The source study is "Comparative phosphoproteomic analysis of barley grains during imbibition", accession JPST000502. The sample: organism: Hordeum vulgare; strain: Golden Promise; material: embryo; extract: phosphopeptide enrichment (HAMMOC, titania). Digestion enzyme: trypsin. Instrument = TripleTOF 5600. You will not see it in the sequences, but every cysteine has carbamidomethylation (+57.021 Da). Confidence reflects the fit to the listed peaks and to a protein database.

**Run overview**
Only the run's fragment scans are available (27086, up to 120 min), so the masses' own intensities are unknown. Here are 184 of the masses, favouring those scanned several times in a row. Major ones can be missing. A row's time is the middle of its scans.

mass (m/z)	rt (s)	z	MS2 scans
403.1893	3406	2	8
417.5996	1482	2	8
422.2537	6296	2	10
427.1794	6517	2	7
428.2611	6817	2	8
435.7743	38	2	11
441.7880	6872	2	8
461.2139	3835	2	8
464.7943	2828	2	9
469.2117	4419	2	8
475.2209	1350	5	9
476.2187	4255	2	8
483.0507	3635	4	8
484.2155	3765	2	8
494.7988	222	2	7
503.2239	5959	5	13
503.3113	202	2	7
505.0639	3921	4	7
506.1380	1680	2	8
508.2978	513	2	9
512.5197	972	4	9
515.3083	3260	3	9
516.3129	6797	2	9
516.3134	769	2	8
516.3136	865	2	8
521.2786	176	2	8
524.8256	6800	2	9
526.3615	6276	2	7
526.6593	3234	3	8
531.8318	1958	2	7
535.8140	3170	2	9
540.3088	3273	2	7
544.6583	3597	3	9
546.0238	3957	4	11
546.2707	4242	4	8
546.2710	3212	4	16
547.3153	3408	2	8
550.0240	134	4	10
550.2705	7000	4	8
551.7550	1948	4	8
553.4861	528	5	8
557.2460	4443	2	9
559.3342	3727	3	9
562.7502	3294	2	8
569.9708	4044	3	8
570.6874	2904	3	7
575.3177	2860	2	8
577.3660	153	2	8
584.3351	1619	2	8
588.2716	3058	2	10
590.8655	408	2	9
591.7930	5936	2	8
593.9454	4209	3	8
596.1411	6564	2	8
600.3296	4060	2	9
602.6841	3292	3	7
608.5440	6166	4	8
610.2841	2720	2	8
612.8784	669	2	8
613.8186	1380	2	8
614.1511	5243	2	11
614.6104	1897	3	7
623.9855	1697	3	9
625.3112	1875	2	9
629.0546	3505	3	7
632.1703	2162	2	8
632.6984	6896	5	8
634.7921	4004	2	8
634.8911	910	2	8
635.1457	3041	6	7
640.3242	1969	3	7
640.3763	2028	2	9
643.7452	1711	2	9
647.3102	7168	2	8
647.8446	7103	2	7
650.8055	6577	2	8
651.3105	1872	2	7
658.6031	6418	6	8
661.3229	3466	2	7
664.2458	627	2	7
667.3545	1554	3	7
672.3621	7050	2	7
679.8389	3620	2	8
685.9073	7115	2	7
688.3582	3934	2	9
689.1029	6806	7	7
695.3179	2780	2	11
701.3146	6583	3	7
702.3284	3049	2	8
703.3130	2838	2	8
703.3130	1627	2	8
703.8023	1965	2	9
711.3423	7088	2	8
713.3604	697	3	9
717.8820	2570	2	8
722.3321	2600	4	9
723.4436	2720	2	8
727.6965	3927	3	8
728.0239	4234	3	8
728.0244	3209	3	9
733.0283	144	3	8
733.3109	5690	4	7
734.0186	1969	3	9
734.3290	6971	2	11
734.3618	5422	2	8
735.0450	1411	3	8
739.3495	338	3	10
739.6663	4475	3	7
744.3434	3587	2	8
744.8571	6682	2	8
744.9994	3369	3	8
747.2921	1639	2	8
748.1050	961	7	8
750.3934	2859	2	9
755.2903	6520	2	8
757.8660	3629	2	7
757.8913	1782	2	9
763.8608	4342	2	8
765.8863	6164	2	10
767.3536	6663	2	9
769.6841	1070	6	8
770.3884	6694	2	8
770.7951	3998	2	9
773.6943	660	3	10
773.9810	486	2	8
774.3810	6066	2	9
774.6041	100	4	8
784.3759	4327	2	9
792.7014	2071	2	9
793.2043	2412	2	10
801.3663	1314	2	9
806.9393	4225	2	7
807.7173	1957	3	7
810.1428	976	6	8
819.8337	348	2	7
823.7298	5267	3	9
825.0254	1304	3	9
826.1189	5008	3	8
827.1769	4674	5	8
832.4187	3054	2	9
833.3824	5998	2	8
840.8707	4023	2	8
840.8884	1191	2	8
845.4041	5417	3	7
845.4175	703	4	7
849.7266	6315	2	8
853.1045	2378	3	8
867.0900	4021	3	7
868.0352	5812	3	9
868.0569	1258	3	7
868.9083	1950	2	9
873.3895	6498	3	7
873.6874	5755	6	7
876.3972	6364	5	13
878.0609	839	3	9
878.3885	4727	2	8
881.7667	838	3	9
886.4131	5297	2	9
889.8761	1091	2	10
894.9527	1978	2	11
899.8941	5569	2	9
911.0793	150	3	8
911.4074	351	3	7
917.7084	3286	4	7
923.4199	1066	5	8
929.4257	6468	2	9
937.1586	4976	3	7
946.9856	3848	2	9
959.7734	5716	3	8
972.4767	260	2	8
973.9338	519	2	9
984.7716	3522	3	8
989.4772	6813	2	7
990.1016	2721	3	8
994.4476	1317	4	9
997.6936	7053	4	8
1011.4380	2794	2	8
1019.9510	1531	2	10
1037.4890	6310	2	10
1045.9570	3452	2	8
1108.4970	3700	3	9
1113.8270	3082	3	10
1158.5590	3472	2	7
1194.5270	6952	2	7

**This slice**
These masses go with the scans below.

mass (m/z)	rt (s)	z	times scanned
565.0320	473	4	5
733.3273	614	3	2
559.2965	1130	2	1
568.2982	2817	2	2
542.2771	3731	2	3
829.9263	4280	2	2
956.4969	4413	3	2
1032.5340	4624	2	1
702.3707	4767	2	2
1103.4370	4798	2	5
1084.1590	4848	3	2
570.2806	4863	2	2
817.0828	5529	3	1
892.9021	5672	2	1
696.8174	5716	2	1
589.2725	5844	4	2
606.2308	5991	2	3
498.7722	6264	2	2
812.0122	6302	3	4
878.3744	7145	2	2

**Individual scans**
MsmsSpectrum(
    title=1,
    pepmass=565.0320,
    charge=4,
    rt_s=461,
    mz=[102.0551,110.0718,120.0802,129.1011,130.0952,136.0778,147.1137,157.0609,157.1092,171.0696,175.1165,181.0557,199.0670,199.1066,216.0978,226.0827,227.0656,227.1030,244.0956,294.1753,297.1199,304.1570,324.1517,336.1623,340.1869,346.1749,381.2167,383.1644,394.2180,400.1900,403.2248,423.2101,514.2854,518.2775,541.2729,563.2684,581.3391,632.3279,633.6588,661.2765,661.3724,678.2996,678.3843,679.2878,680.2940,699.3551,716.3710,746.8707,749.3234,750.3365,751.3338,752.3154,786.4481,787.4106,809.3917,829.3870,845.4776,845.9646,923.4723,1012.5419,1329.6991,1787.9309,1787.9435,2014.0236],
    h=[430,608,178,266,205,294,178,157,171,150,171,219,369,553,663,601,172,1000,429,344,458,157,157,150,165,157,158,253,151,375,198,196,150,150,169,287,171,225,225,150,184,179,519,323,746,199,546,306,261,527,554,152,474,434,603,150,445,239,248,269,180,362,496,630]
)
Proposed sequence: NEPEPEIIRS(+79.97)PKAPTHSFK 90%
Fragment matches:
  102.06 imm. E
  110.07 imm. H
  120.08 imm. F
  147.11 y1
  216.10 a2
  226.08 b2-H2O
  227.07 b2-NH3
  244.10 b2
  340.19 int PEI
  381.22 y3
  394.22 y7(2+)
  518.28 y4
  699.36 y6-NH3
  716.37 y6
  787.41 y7
  845.48 y15-H3PO4(2+)
  1012.54 y9
  1787.93 y15
  2014.02 y17

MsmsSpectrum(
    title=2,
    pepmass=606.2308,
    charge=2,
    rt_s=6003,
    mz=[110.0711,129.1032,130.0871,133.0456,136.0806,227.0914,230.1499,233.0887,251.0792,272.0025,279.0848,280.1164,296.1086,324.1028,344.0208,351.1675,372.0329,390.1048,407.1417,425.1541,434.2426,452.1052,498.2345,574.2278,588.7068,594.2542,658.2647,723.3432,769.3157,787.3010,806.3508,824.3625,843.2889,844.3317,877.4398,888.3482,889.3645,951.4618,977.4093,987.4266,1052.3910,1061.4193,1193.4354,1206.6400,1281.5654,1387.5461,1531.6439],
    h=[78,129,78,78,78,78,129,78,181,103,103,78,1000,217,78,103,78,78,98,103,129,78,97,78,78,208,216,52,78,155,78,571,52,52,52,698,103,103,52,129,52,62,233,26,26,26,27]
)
Proposed sequence: CYTECFGM(+15.99)K 99%
Fragment matches:
  129.10 y1-H2O
  130.09 y1-NH3
  133.05 a1
  230.15 y2-CH4SO
  296.11 a2
  324.10 b2
  351.17 y3
  407.14 b3-H2O
  425.15 b3
  498.23 y4
  574.23 precursor-CH4SO(2+)
  658.26 y5
  769.32 y6-H2O
  787.30 y6
  843.29 b6-H2O
  888.35 y7

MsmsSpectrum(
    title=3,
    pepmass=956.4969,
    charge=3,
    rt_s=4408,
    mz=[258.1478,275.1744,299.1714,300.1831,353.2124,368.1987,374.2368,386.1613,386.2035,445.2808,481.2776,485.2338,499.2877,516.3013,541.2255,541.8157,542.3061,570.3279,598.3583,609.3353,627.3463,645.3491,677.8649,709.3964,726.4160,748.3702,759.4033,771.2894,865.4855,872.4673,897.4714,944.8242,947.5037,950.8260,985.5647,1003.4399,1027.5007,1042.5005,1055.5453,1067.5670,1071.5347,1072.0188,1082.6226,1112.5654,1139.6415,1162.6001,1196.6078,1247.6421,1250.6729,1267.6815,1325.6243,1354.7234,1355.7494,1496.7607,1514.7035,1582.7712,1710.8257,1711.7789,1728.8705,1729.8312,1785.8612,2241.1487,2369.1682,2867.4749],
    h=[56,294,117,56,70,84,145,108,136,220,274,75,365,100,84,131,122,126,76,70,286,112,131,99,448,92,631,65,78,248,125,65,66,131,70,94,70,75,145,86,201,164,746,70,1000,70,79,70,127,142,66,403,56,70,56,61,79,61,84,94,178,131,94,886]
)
Proposed sequence: AVQSLQVGNGLEESTSQGPLINEAAVQK 99%
Fragment matches:
  258.15 y2-NH3
  275.17 y2
  299.17 b3
  368.20 b4-H2O
  374.24 y3
  386.20 b4
  445.28 y4
  481.28 b5-H2O
  499.29 b5
  541.82 y10(2+)
  570.33 y11(2+)
  609.34 b6-H2O
  627.35 b6
  645.35 y6
  677.86 y13(2+)
  709.40 b7-NH3
  726.42 b7
  759.40 y7
  872.47 y8
  897.47 b9
  950.83 precursor-NH3(3+)
  985.56 y9
  1067.57 b11
  1071.53 y21(2+)
  1082.62 y10
  1112.57 y22-NH3(2+)
  1139.64 y11
  1196.61 b12
  1250.67 y12-NH3
  1267.68 y12
  1354.72 y13
  1582.77 b16-H2O
  1710.83 b17-H2O
  1728.87 b17
  1785.86 b18
  2241.15 y22
  2369.17 y23
  2867.47 precursor

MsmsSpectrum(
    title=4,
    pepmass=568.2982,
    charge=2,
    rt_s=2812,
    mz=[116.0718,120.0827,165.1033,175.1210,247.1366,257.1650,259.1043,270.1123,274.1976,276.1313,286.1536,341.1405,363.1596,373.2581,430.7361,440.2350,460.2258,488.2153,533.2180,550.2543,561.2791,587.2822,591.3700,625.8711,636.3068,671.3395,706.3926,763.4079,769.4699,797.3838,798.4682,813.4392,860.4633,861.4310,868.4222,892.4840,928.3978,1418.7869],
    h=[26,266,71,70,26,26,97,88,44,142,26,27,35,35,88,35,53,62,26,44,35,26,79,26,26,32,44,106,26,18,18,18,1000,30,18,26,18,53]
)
Proposed sequence: FQPGDAFVVR 99%
Fragment matches:
  120.08 imm. F
  175.12 y1
  257.17 y2-NH3
  259.10 b2-NH3
  276.13 b2
  373.26 y3
  430.74 y8(2+)
  488.22 int PGDAF
  587.28 int PGDAFV
  591.37 y5
  706.39 y6
  763.41 y7
  860.46 y8

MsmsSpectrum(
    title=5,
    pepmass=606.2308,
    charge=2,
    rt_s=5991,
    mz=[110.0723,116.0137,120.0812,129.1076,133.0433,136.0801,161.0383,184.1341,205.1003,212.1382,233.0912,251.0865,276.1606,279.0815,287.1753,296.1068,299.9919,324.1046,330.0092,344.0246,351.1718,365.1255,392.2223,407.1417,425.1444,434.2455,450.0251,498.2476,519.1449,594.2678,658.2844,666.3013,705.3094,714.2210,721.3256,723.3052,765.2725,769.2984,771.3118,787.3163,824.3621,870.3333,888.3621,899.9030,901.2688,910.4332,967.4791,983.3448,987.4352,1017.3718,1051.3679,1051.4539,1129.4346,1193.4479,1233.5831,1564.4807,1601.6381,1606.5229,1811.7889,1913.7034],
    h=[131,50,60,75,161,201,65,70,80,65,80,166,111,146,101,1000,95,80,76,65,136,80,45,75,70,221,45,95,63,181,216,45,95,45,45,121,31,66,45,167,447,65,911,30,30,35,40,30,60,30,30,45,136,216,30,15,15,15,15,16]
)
The same precursor as scan 2 and at about the same time. Recurring here: scan 2's b2, b3, y3, y6 and y7.
Proposed sequence: CYTECFGM(+15.99)K 99%
Fragment matches:
  120.08 imm. F
  133.04 a1
  205.10 int FG
  287.18 y3-CH4SO
  296.11 a2
  324.10 b2
  351.17 y3
  407.14 b3-H2O
  425.14 b3
  434.25 y4-CH4SO
  498.25 y4
  658.28 y5
  714.22 b5
  769.30 y6-H2O
  787.32 y6
  824.36 y7-CH4SO
  870.33 y7-H2O
  888.36 y7
  987.44 y8-CH4SO

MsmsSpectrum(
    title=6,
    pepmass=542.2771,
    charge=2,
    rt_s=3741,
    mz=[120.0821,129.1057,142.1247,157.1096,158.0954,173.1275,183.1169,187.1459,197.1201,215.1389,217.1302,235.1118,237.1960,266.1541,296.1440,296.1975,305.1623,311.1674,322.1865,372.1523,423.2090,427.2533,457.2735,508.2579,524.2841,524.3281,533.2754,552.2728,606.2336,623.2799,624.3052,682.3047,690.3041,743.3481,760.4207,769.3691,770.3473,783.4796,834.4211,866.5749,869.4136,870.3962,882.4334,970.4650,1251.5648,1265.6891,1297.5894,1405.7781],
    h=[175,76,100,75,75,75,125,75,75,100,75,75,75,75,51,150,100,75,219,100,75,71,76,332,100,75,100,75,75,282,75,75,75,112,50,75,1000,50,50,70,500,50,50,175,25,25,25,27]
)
Proposed sequence: LTVFDGEFR 99%
Fragment matches:
  120.08 imm. F
  157.11 y1-H2O
  158.10 y1-NH3
  187.15 a2
  215.14 b2
  296.20 b3-H2O
  305.16 y2-NH3
  322.19 y2
  508.26 y4
  533.28 precursor-H2O(2+)
  623.28 y5
  770.35 y6
  869.41 y7
  970.47 y8

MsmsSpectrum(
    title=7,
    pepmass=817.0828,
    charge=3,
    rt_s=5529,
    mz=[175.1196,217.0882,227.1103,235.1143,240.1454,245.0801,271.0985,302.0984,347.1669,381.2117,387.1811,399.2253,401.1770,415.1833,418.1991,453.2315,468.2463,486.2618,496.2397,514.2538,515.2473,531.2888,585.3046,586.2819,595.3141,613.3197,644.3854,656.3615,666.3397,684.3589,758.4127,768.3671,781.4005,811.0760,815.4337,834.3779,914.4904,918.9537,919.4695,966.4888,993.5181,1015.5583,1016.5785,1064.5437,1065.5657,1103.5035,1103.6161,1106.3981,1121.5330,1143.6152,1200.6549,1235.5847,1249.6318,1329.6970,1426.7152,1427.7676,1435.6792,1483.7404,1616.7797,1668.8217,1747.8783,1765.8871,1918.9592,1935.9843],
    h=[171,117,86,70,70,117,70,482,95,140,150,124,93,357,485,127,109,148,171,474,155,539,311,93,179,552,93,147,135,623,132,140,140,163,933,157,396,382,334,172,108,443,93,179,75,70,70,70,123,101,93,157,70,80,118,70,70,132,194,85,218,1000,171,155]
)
Proposed sequence: DEGLVVAPGQGPEGQTVGNIIAGDR 99%
Fragment matches:
  175.12 y1
  245.08 b2
  302.10 b3
  347.17 y3
  399.23 int EGLV
  401.18 y4-NH3
  415.18 b4
  418.20 y4
  496.24 b5-H2O
  514.25 b5
  531.29 y5
  595.31 b6-H2O
  613.32 b6
  644.39 y6
  656.36 a7
  666.34 b7-H2O
  684.36 b7
  758.41 y7
  781.40 b8
  811.08 precursor-H2O(3+)
  815.43 y8
  914.49 y9
  918.95 y19(2+)
  966.49 b10
  1015.56 y10
  1065.57 y22-H2O(2+)
  1143.62 y11
  1200.65 y12
  1329.70 y13
  1426.72 y14
  1483.74 y15
  1616.78 b17-H2O
  1668.82 y17
  1747.88 y18-H2O
  1765.89 y18
  1918.96 b20
  1935.98 y20

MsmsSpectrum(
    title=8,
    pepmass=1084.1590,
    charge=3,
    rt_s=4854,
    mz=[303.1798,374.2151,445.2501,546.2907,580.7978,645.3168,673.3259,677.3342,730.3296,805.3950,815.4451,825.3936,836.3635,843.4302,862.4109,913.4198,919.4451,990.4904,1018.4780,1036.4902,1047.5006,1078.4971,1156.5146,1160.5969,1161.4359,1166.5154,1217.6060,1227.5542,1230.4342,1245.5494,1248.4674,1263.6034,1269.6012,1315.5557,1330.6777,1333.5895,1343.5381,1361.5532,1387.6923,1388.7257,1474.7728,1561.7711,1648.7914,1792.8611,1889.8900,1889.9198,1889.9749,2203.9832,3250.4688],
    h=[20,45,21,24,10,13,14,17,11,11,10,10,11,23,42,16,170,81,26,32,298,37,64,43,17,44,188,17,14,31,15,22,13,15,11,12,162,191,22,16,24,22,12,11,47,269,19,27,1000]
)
Proposed sequence: ASS(+79.97)PPHGDAGGFSIPGSSSSGLGLGAGGQMTAAQR 75%; AS(+79.97)SPPHGDAGGFSIPGSSSSGLGLGAGGQMTAAQR 20%
Fragment matches for the first candidate:
  303.18 y2
  374.22 y3
  445.25 y4
  546.29 y5
  580.80 y12(2+)
  677.33 y6
  805.40 y7
  862.41 y8
  919.45 y9
  990.49 y10
  1047.50 y11
  1078.50 precursor-NH3(3+)
  1160.60 y12
  1161.44 b12
  1166.52 b26(2+)
  1217.61 y13
  1230.43 b13-H2O
  1248.47 b13
  1330.68 y14
  1343.54 b14-H2O
  1361.55 b14
  1387.69 y15
  1561.77 y17
  1648.79 y18
  1792.86 y20
  1889.92 y21
  2203.98 b24
  3250.47 precursor

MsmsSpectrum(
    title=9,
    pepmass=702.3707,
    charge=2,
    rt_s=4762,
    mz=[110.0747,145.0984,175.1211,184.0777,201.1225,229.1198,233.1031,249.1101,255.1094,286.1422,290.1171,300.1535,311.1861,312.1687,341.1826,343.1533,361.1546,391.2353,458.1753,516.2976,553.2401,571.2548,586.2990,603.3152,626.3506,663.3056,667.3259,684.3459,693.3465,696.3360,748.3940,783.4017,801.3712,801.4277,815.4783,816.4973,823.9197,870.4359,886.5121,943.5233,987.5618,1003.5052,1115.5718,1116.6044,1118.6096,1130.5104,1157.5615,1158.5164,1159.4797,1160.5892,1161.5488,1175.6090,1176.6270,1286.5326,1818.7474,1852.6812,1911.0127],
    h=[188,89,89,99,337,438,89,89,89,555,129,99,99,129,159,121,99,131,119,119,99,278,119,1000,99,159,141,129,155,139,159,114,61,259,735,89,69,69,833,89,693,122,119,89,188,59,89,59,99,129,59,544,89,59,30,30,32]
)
Proposed sequence: DLGMTALVSQVNR 99%
Fragment matches:
  175.12 y1
  201.12 a2
  229.12 b2
  286.14 b3
  290.12 int GMT
  361.15 int GMTA
  516.30 y4
  571.25 b6-H2O
  586.30 y5-NH3
  603.32 y5
  684.35 b7-H2O
  783.40 b8-H2O
  801.43 b8
  815.48 y7
  870.44 b9-H2O
  886.51 y8
  987.56 y9
  1115.57 b11
  1118.61 y10
  1175.61 y11

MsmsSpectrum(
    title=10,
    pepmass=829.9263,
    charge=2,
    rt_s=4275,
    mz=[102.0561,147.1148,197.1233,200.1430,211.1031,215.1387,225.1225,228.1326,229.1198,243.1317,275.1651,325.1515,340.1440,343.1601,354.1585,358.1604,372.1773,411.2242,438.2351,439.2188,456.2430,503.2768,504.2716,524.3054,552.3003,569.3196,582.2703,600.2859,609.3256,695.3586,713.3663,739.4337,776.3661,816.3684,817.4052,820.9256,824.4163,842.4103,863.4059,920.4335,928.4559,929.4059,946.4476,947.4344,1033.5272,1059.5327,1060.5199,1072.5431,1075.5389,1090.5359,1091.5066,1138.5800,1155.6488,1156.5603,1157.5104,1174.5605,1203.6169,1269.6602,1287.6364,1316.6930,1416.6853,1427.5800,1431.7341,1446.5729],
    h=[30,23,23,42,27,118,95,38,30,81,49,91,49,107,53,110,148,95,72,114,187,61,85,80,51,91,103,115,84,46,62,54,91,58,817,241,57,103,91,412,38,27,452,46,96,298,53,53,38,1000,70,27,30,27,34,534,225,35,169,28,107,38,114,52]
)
Proposed sequence: QVDLIGLGSGSELDQK 90%
Fragment matches:
  102.06 imm. E
  147.11 y1
  200.14 a2
  215.14 int EL-CO
  225.12 int EL-H2O
  228.13 b2
  243.13 int EL
  325.15 b3-H2O
  343.16 b3
  358.16 int ELD
  438.24 b4-H2O
  439.22 b4-NH3
  456.24 b4
  503.28 y4
  552.30 b5-NH3
  569.32 b5
  609.33 b6-NH3
  739.43 b7
  776.37 y7
  820.93 precursor-H2O(2+)
  863.41 y8
  920.43 y9
  1033.53 y10
  1072.54 y11-H2O
  1090.54 y11
  1138.58 b12-H2O
  1203.62 y12
  1269.66 b13
  1316.69 y13
  1431.73 y14

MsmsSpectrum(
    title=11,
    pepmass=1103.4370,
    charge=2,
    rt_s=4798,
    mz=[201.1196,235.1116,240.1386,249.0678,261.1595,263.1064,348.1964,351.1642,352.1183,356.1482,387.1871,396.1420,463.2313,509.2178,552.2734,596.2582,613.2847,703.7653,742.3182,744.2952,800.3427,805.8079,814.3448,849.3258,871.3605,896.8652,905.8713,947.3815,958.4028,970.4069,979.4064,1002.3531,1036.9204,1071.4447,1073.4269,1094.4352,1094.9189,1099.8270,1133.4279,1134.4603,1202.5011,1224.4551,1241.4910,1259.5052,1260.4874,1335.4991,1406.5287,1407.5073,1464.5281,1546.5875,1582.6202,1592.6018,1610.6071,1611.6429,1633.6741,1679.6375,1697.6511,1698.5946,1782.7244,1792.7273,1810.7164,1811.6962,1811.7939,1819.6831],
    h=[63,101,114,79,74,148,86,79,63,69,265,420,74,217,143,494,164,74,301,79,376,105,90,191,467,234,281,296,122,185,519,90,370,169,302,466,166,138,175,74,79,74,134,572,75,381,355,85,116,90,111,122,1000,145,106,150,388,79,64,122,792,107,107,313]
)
Proposed sequence: KEEPEEESDGEM(+15.99)GFSLFDD 99%
Fragment matches:
  240.14 b2-H2O
  249.07 y2
  261.16 int LF
  387.19 b3
  396.14 y3
  509.22 y4
  596.26 y5
  613.28 b5
  703.77 b12(2+)
  742.32 b6
  800.34 y7
  805.81 b14(2+)
  849.33 b15(2+)
  871.36 b7
  896.87 b16-H2O(2+)
  905.87 b16(2+)
  947.38 y8
  958.40 b8
  970.41 b17-H2O(2+)
  979.41 b17(2+)
  1036.92 b18(2+)
  1073.43 b9
  1094.44 precursor-H2O(2+)
  1094.92 precursor-NH3(2+)
  1133.43 y10
  1241.49 b11-H2O
  1259.51 b11
  1335.50 y12
  1406.53 b12
  1464.53 y13
  1582.62 a14
  1592.60 b14-H2O
  1610.61 b14
  1679.64 b15-H2O
  1697.65 b15
  1782.72 a16
  1792.73 b16-H2O
  1810.72 b16
  1819.68 y16

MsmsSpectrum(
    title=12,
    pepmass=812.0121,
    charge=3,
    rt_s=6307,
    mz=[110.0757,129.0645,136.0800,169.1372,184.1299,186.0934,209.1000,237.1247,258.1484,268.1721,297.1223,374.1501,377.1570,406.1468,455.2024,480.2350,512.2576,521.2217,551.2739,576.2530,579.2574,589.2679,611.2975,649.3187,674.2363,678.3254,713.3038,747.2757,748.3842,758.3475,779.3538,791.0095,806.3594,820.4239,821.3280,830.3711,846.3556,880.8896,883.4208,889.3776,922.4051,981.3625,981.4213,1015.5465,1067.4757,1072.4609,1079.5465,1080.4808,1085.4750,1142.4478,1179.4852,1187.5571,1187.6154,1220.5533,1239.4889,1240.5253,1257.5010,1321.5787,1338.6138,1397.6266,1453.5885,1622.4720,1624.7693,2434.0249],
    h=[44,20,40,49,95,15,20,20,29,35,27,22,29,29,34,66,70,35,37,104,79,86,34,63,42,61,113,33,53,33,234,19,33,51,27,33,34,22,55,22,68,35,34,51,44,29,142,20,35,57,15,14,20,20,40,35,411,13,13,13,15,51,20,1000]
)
Proposed sequence: GQQGHAVDEYGDPVAVHGS(+79.97)M(+15.99)GAR 90%
Fragment matches:
  297.12 b3-NH3
  374.15 y7-CH4SO(2+)
  406.15 y7(2+)
  576.25 y6-H3PO4
  579.26 b6
  589.27 y11(2+)
  674.24 y6
  678.33 b7
  713.30 y7-H3PO4
  779.35 precursor-H3PO4(3+)
  821.33 y15(2+)
  846.36 y8-CH4SO
  880.89 b17(2+)
  883.42 y9-H3PO4
  922.41 b9
  1079.55 y11-H3PO4
  1080.48 y10
  1085.48 b10
  1239.49 b12-H2O
  1257.50 b12

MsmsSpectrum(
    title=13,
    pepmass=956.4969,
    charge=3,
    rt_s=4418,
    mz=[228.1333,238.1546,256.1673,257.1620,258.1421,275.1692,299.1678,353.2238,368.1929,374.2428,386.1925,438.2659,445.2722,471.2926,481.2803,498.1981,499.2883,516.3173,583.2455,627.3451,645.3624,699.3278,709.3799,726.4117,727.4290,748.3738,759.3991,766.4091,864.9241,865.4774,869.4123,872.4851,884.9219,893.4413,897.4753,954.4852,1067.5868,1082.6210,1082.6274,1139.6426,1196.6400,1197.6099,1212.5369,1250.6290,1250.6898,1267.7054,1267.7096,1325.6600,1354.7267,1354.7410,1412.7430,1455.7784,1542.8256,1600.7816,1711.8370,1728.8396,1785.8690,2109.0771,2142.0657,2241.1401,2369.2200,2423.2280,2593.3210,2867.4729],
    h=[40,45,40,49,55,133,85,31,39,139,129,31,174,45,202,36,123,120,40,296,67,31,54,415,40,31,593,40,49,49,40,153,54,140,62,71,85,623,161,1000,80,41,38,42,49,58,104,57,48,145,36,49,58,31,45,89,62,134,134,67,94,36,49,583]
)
Same precursor as scan 3 and at about the same time. Recurring here: that scan's y6, y7, y8, y10, y11, y12, y13 and y22.
Proposed sequence: AVQSLQVGNGLEESTSQGPLINEAAVQK 99%
Fragment matches:
  228.13 int VQ
  257.16 y2-H2O
  258.14 y2-NH3
  275.17 y2
  299.17 b3
  368.19 b4-H2O
  374.24 y3
  445.27 y4
  471.29 a5
  481.28 b5-H2O
  499.29 b5
  516.32 y5
  627.35 b6
  645.36 y6
  709.38 b7-NH3
  726.41 b7
  759.40 y7
  766.41 b8-NH3
  872.49 y8
  897.48 b9
  954.49 b10
  1067.59 b11
  1082.62 y10
  1139.64 y11
  1196.64 b12
  1250.69 y12-NH3
  1267.71 y12
  1325.66 b13
  1354.73 y13
  1455.78 y14
  1542.83 y15
  1600.78 b16
  1711.84 b17-NH3
  1728.84 b17
  1785.87 b18
  2109.08 b21
  2142.07 y21
  2241.14 y22
  2369.22 y23
  2423.23 b24
  2593.32 b26
  2867.47 precursor

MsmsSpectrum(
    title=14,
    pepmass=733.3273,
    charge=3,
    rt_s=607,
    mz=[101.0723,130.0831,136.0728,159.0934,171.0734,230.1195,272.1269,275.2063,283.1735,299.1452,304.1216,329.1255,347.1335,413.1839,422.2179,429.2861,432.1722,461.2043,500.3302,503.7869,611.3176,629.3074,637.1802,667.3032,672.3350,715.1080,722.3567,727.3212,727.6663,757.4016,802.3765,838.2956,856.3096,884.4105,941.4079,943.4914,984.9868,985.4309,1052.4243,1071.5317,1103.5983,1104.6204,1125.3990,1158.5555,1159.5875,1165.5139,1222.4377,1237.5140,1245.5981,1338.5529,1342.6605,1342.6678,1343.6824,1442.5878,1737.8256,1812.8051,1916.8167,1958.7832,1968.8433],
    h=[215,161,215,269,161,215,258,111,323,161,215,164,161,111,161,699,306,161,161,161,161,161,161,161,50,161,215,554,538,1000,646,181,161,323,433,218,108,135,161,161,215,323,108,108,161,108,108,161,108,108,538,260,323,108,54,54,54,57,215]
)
Proposed sequence: GATSDYCTPSSQWPCAPGKK 99%
Fragment matches:
  101.07 a2
  136.07 imm. Y
  159.09 imm. W
  275.21 y2
  283.17 int PGK
  329.13 int PCA
  429.29 y4
  432.17 b5
  722.36 y13(2+)
  727.32 precursor-H2O(3+)
  757.40 y7
  802.38 y14(2+)
  838.30 b8-H2O
  856.31 b8
  941.41 y16(2+)
  943.49 y8
  1071.53 y9
  1158.56 y10
  1245.60 y11
  1342.66 y12
  1968.84 y17

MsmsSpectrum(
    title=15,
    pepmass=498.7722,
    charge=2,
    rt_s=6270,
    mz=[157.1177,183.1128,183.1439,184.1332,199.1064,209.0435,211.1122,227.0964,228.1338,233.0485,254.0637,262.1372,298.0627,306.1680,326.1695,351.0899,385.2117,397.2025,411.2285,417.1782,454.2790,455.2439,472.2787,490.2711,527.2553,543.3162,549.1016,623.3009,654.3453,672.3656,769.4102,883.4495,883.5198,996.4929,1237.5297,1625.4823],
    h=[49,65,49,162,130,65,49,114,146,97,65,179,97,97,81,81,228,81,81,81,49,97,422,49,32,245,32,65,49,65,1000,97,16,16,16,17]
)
Proposed sequence: INPEAPLDK 99%
Fragment matches:
  228.13 b2
  262.14 y2
  326.17 int PLD
  385.21 y7(2+)
  411.23 int EAPL
  455.24 y4-NH3
  472.28 y4
  543.32 y5
  623.30 int PEAPLD
  654.35 y6-H2O
  672.37 y6
  769.41 y7
  883.45 y8

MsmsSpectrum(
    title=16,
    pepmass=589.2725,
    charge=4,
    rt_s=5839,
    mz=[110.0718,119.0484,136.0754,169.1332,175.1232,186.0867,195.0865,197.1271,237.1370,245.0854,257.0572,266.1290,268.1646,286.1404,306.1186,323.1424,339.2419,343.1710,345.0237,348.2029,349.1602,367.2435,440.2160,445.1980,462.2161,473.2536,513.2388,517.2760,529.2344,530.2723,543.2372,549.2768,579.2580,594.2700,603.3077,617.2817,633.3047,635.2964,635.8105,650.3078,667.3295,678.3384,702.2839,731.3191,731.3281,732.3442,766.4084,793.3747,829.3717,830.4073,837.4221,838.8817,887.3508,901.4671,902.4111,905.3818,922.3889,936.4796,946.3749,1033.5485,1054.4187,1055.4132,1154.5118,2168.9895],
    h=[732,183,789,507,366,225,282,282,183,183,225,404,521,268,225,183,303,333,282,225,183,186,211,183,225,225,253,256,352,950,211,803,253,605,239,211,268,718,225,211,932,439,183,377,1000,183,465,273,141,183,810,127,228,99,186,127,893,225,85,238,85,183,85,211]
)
Relative to scan 12, the neutral mass is about 79.95 Da lighter. Shared peaks include scan 12's b6, b7 and b9. Moved by the same mass: that scan's y6 to 594.27.
Proposed sequence: GQQGHAVDEYGDPVAVHGSM(+15.99)GAR 90%
Fragment matches:
  110.07 imm. H
  136.08 imm. Y
  186.09 b2
  268.16 int PVA
  286.14 int AVD
  530.27 y6-CH4SO
  543.24 b10(2+)
  549.28 y11(2+)
  579.26 b6
  594.27 y6
  603.31 y13-CH4SO(2+)
  635.30 y13(2+)
  667.33 y7-CH4SO
  678.34 b7
  731.33 y7
  830.41 y8
  838.88 y16(2+)
  905.38 b9-NH3
  922.39 b9
  2168.99 y21

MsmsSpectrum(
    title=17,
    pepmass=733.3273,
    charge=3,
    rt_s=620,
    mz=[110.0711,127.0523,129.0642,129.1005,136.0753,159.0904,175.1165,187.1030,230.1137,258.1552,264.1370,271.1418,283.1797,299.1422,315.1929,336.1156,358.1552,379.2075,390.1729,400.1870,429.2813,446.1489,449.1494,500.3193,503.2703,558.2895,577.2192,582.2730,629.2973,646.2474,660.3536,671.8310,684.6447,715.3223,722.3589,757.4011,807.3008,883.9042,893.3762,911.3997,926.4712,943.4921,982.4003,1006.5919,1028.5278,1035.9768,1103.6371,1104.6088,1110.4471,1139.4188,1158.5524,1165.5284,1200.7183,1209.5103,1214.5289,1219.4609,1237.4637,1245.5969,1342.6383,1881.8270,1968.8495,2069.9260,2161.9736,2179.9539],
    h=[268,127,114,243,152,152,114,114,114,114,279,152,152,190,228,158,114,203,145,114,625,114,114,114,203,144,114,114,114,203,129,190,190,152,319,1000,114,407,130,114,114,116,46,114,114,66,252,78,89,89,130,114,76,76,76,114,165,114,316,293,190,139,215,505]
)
Same precursor as scan 14 and at about the same time. Recurring here: scan 14's y4, y7, y8, y10, y11, y12, y13(2+) and y17.
Proposed sequence: GATSDYCTPSSQWPCAPGKK 99%
Fragment matches:
  129.06 b2
  136.08 imm. Y
  159.09 imm. W
  230.11 b3
  379.21 y7(2+)
  429.28 y4
  500.32 y5
  577.22 b6-H2O
  660.35 y6
  671.83 y12(2+)
  722.36 y13(2+)
  757.40 y7
  883.90 y15(2+)
  926.47 y8-NH3
  943.49 y8
  1158.55 y10
  1237.46 b12-H2O
  1245.60 y11
  1342.64 y12
  1881.83 y16
  1968.85 y17
  2069.93 y18

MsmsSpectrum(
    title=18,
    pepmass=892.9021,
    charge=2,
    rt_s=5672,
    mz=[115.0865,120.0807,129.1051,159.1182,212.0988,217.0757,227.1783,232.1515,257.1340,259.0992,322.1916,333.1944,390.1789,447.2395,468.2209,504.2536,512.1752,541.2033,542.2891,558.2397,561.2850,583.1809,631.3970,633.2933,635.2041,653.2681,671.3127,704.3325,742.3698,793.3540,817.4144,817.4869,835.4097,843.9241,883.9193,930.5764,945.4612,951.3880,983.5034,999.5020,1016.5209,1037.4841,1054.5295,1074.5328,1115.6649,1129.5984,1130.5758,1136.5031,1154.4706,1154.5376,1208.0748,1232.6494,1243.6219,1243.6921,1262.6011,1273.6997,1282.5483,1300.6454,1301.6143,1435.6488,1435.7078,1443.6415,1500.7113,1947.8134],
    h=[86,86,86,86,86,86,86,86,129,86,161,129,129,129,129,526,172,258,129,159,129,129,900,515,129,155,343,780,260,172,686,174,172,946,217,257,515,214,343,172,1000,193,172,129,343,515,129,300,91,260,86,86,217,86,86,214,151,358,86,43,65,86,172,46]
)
Proposed sequence: SVS(+79.97)MGNLAQLAEGSGGAR 50%; S(+79.97)VSMGNLAQLAEGSGGAR 50%
Fragment matches for the first candidate:
  447.24 y5
  504.25 y6
  558.24 b6-H3PO4
  633.29 y7
  671.31 b7-H3PO4
  704.33 y8
  742.37 b8-H3PO4
  817.41 y9
  843.92 precursor-H3PO4(2+)
  945.46 y10
  983.50 b10-H3PO4
  999.50 y11-NH3
  1016.52 y11
  1054.53 b11-H3PO4
  1129.60 y12
  1243.62 y13
  1300.65 y14
  1500.71 y16-H3PO4

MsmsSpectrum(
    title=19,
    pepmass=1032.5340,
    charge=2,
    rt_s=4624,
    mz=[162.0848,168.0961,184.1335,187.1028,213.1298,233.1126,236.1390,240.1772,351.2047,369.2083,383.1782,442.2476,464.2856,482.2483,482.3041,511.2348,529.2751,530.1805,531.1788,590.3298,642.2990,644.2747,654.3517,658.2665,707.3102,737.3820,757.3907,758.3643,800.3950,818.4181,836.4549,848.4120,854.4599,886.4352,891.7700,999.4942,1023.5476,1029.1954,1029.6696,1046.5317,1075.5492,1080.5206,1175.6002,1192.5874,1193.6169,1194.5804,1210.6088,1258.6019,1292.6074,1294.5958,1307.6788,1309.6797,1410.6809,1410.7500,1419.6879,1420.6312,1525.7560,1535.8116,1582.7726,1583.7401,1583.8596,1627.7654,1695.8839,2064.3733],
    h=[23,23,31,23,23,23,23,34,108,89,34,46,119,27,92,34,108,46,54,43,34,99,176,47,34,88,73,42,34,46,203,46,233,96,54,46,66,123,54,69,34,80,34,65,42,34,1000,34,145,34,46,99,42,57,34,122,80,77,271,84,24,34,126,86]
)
Proposed sequence: PGLTIGDTVPNLELDSTHGK 99%
Fragment matches:
  351.20 b4-H2O
  369.21 b4
  442.25 y4
  464.29 b5-H2O
  482.30 b5
  529.28 y5
  654.35 b7
  737.38 b8-H2O
  757.39 y7
  836.45 b9-H2O
  854.46 b9
  886.44 y8
  999.49 y9
  1023.55 precursor-H2O(2+)
  1192.59 y11-H2O
  1210.61 y11
  1307.68 b13
  1309.68 y12
  1410.75 y13
  1525.76 y14
  1535.81 b15
  1582.77 y15
  1695.88 y16

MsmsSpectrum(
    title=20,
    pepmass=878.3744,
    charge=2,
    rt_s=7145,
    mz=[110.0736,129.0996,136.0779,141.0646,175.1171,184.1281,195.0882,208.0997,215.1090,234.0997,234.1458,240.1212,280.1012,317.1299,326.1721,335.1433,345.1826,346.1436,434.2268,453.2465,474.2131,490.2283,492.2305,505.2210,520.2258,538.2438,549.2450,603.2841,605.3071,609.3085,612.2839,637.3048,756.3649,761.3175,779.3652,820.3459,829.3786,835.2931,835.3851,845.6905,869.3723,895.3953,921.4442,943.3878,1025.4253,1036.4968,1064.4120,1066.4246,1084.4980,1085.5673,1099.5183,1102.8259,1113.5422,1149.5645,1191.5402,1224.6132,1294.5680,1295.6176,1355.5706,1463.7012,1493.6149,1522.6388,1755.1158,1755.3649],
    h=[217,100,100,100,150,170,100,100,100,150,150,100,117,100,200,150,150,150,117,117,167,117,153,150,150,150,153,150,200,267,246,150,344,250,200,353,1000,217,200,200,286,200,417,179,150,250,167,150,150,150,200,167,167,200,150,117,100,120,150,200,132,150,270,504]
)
Proposed sequence: HGS(+79.97)ASSLDSAASLEESK 55%; HGSAS(+79.97)SLDSAASLEESK 30%; HGSASS(+79.97)LDSAASLEESK 15%
Fragment matches for the first candidate:
  110.07 imm. H
  195.09 b2
  234.15 y2
  335.14 b4-H3PO4
  345.18 y3-H2O
  474.21 y4-H2O
  492.23 y4
  605.31 y5
  829.38 precursor-H3PO4(2+)
  835.29 b8
  869.37 precursor-H2O(2+)
  895.40 b10-H3PO4
  921.44 y9
  1036.50 y10
  1064.41 b11
  1149.56 y11
  1463.70 y15-H3PO4

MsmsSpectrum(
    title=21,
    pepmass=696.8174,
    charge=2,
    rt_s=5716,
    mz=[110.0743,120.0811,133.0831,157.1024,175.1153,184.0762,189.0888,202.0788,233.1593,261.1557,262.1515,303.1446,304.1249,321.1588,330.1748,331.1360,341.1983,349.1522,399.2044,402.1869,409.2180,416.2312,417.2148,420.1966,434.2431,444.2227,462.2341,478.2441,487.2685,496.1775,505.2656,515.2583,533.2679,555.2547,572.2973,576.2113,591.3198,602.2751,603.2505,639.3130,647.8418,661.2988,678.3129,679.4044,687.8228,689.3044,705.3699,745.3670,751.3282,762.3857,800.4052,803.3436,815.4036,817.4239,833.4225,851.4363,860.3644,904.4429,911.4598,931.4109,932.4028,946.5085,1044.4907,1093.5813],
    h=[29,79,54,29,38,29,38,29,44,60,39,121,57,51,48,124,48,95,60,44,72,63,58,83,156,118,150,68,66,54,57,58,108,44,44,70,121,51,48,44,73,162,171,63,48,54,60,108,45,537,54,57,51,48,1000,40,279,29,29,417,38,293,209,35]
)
Proposed sequence: GGSFLAGNLS(+79.97)FSR 95%
Fragment matches:
  120.08 imm. F
  202.08 b3
  262.15 y2
  331.14 b4-H2O
  349.15 b4
  409.22 y3
  417.21 y8-H3PO4(2+)
  444.22 b5-H2O
  462.23 b5
  478.24 y4-H3PO4
  515.26 b6-H2O
  533.27 b6
  576.21 y4
  591.32 y5-H3PO4
  647.84 precursor-H3PO4(2+)
  687.82 precursor-H2O(2+)
  689.30 y5
  705.37 y6-H3PO4
  762.39 y7-H3PO4
  800.41 b9-NH3
  803.34 y6
  817.42 b9
  833.42 y8-H3PO4
  860.36 y7
  931.41 y8
  946.51 y9-H3PO4
  1044.49 y9
  1093.58 y10-H3PO4

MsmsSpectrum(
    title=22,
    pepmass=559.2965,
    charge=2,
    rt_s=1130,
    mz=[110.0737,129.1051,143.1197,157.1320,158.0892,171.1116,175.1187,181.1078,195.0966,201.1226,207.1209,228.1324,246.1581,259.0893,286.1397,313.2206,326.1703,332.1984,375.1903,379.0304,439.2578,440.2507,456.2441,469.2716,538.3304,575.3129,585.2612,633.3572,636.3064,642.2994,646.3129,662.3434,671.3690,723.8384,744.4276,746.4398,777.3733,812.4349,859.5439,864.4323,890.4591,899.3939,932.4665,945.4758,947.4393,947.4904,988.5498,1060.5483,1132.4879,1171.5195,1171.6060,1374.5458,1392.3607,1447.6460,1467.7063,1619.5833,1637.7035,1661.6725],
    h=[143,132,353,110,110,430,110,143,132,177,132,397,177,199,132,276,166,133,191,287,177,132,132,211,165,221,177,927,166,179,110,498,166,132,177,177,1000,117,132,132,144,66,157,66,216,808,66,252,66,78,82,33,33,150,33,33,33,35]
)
Proposed sequence: GLGLDSSIEAR 50%; GLGLDSSLEAR 50%
Fragment matches for the first candidate:
  143.12 a2
  171.11 b2
  175.12 y1
  228.13 b3
  246.16 y2
  286.14 int GLD
  456.24 b5
  575.31 y5
  662.34 y6
  777.37 y7
  890.46 y8
  947.49 y9
  1060.55 y10

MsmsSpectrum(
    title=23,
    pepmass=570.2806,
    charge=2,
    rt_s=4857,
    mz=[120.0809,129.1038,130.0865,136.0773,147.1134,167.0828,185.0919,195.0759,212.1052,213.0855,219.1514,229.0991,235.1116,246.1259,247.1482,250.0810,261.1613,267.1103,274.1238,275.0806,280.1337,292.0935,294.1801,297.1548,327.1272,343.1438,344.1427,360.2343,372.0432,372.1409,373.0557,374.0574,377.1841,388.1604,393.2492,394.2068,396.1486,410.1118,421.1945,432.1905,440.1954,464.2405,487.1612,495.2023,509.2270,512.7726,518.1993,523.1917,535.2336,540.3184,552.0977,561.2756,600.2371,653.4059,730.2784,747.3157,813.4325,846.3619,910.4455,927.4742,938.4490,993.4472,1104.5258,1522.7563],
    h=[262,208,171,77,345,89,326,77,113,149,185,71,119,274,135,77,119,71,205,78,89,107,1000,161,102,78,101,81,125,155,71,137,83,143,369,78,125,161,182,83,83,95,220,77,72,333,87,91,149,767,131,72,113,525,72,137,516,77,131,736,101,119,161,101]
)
Proposed sequence: DPNCIFVFK 99%
Fragment matches:
  120.08 imm. F
  129.10 y1-H2O
  130.09 y1-NH3
  147.11 y1
  185.09 a2
  195.08 b2-H2O
  213.09 b2
  246.13 int CI-CO
  261.16 int IF
  274.12 int CI
  275.08 int NC
  294.18 y2
  327.13 b3
  393.25 y3
  464.24 y7(2+)
  487.16 b4
  512.77 y8(2+)
  535.23 int NCIF
  540.32 y4
  561.28 precursor-H2O(2+)
  600.24 b5
  653.41 y5
  730.28 b6-NH3
  747.32 b6
  813.43 y6
  910.45 y7-NH3
  927.47 y7
  993.45 b8

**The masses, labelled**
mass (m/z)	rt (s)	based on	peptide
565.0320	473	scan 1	NEPEPEIIRS(+79.97)PKAPTHSFK
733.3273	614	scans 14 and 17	GATSDYCTPSSQWPCAPGKK
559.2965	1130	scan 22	GLGLDSSIEAR (I or L uncertain)
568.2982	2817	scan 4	FQPGDAFVVR
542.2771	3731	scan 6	LTVFDGEFR
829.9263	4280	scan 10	QVDLIGLGSGSELDQK
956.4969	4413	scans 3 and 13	AVQSLQVGNGLEESTSQGPLINEAAVQK
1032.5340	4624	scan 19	PGLTIGDTVPNLELDSTHGK
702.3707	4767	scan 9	DLGMTALVSQVNR
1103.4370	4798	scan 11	KEEPEEESDGEM(+15.99)GFSLFDD
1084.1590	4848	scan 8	ASS(+79.97)PPHGDAGGFSIPGSSSSGLGLGAGGQMTAAQR (site uncertain)
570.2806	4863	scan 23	DPNCIFVFK
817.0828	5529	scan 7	DEGLVVAPGQGPEGQTVGNIIAGDR
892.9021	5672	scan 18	SVS(+79.97)MGNLAQLAEGSGGAR (site uncertain)
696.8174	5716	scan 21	GGSFLAGNLS(+79.97)FSR
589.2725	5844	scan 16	GQQGHAVDEYGDPVAVHGSM(+15.99)GAR
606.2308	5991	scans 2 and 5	CYTECFGM(+15.99)K
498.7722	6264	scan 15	INPEAPLDK
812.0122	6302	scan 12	GQQGHAVDEYGDPVAVHGS(+79.97)M(+15.99)GAR
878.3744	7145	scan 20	HGS(+79.97)ASSLDSAASLEESK (site uncertain)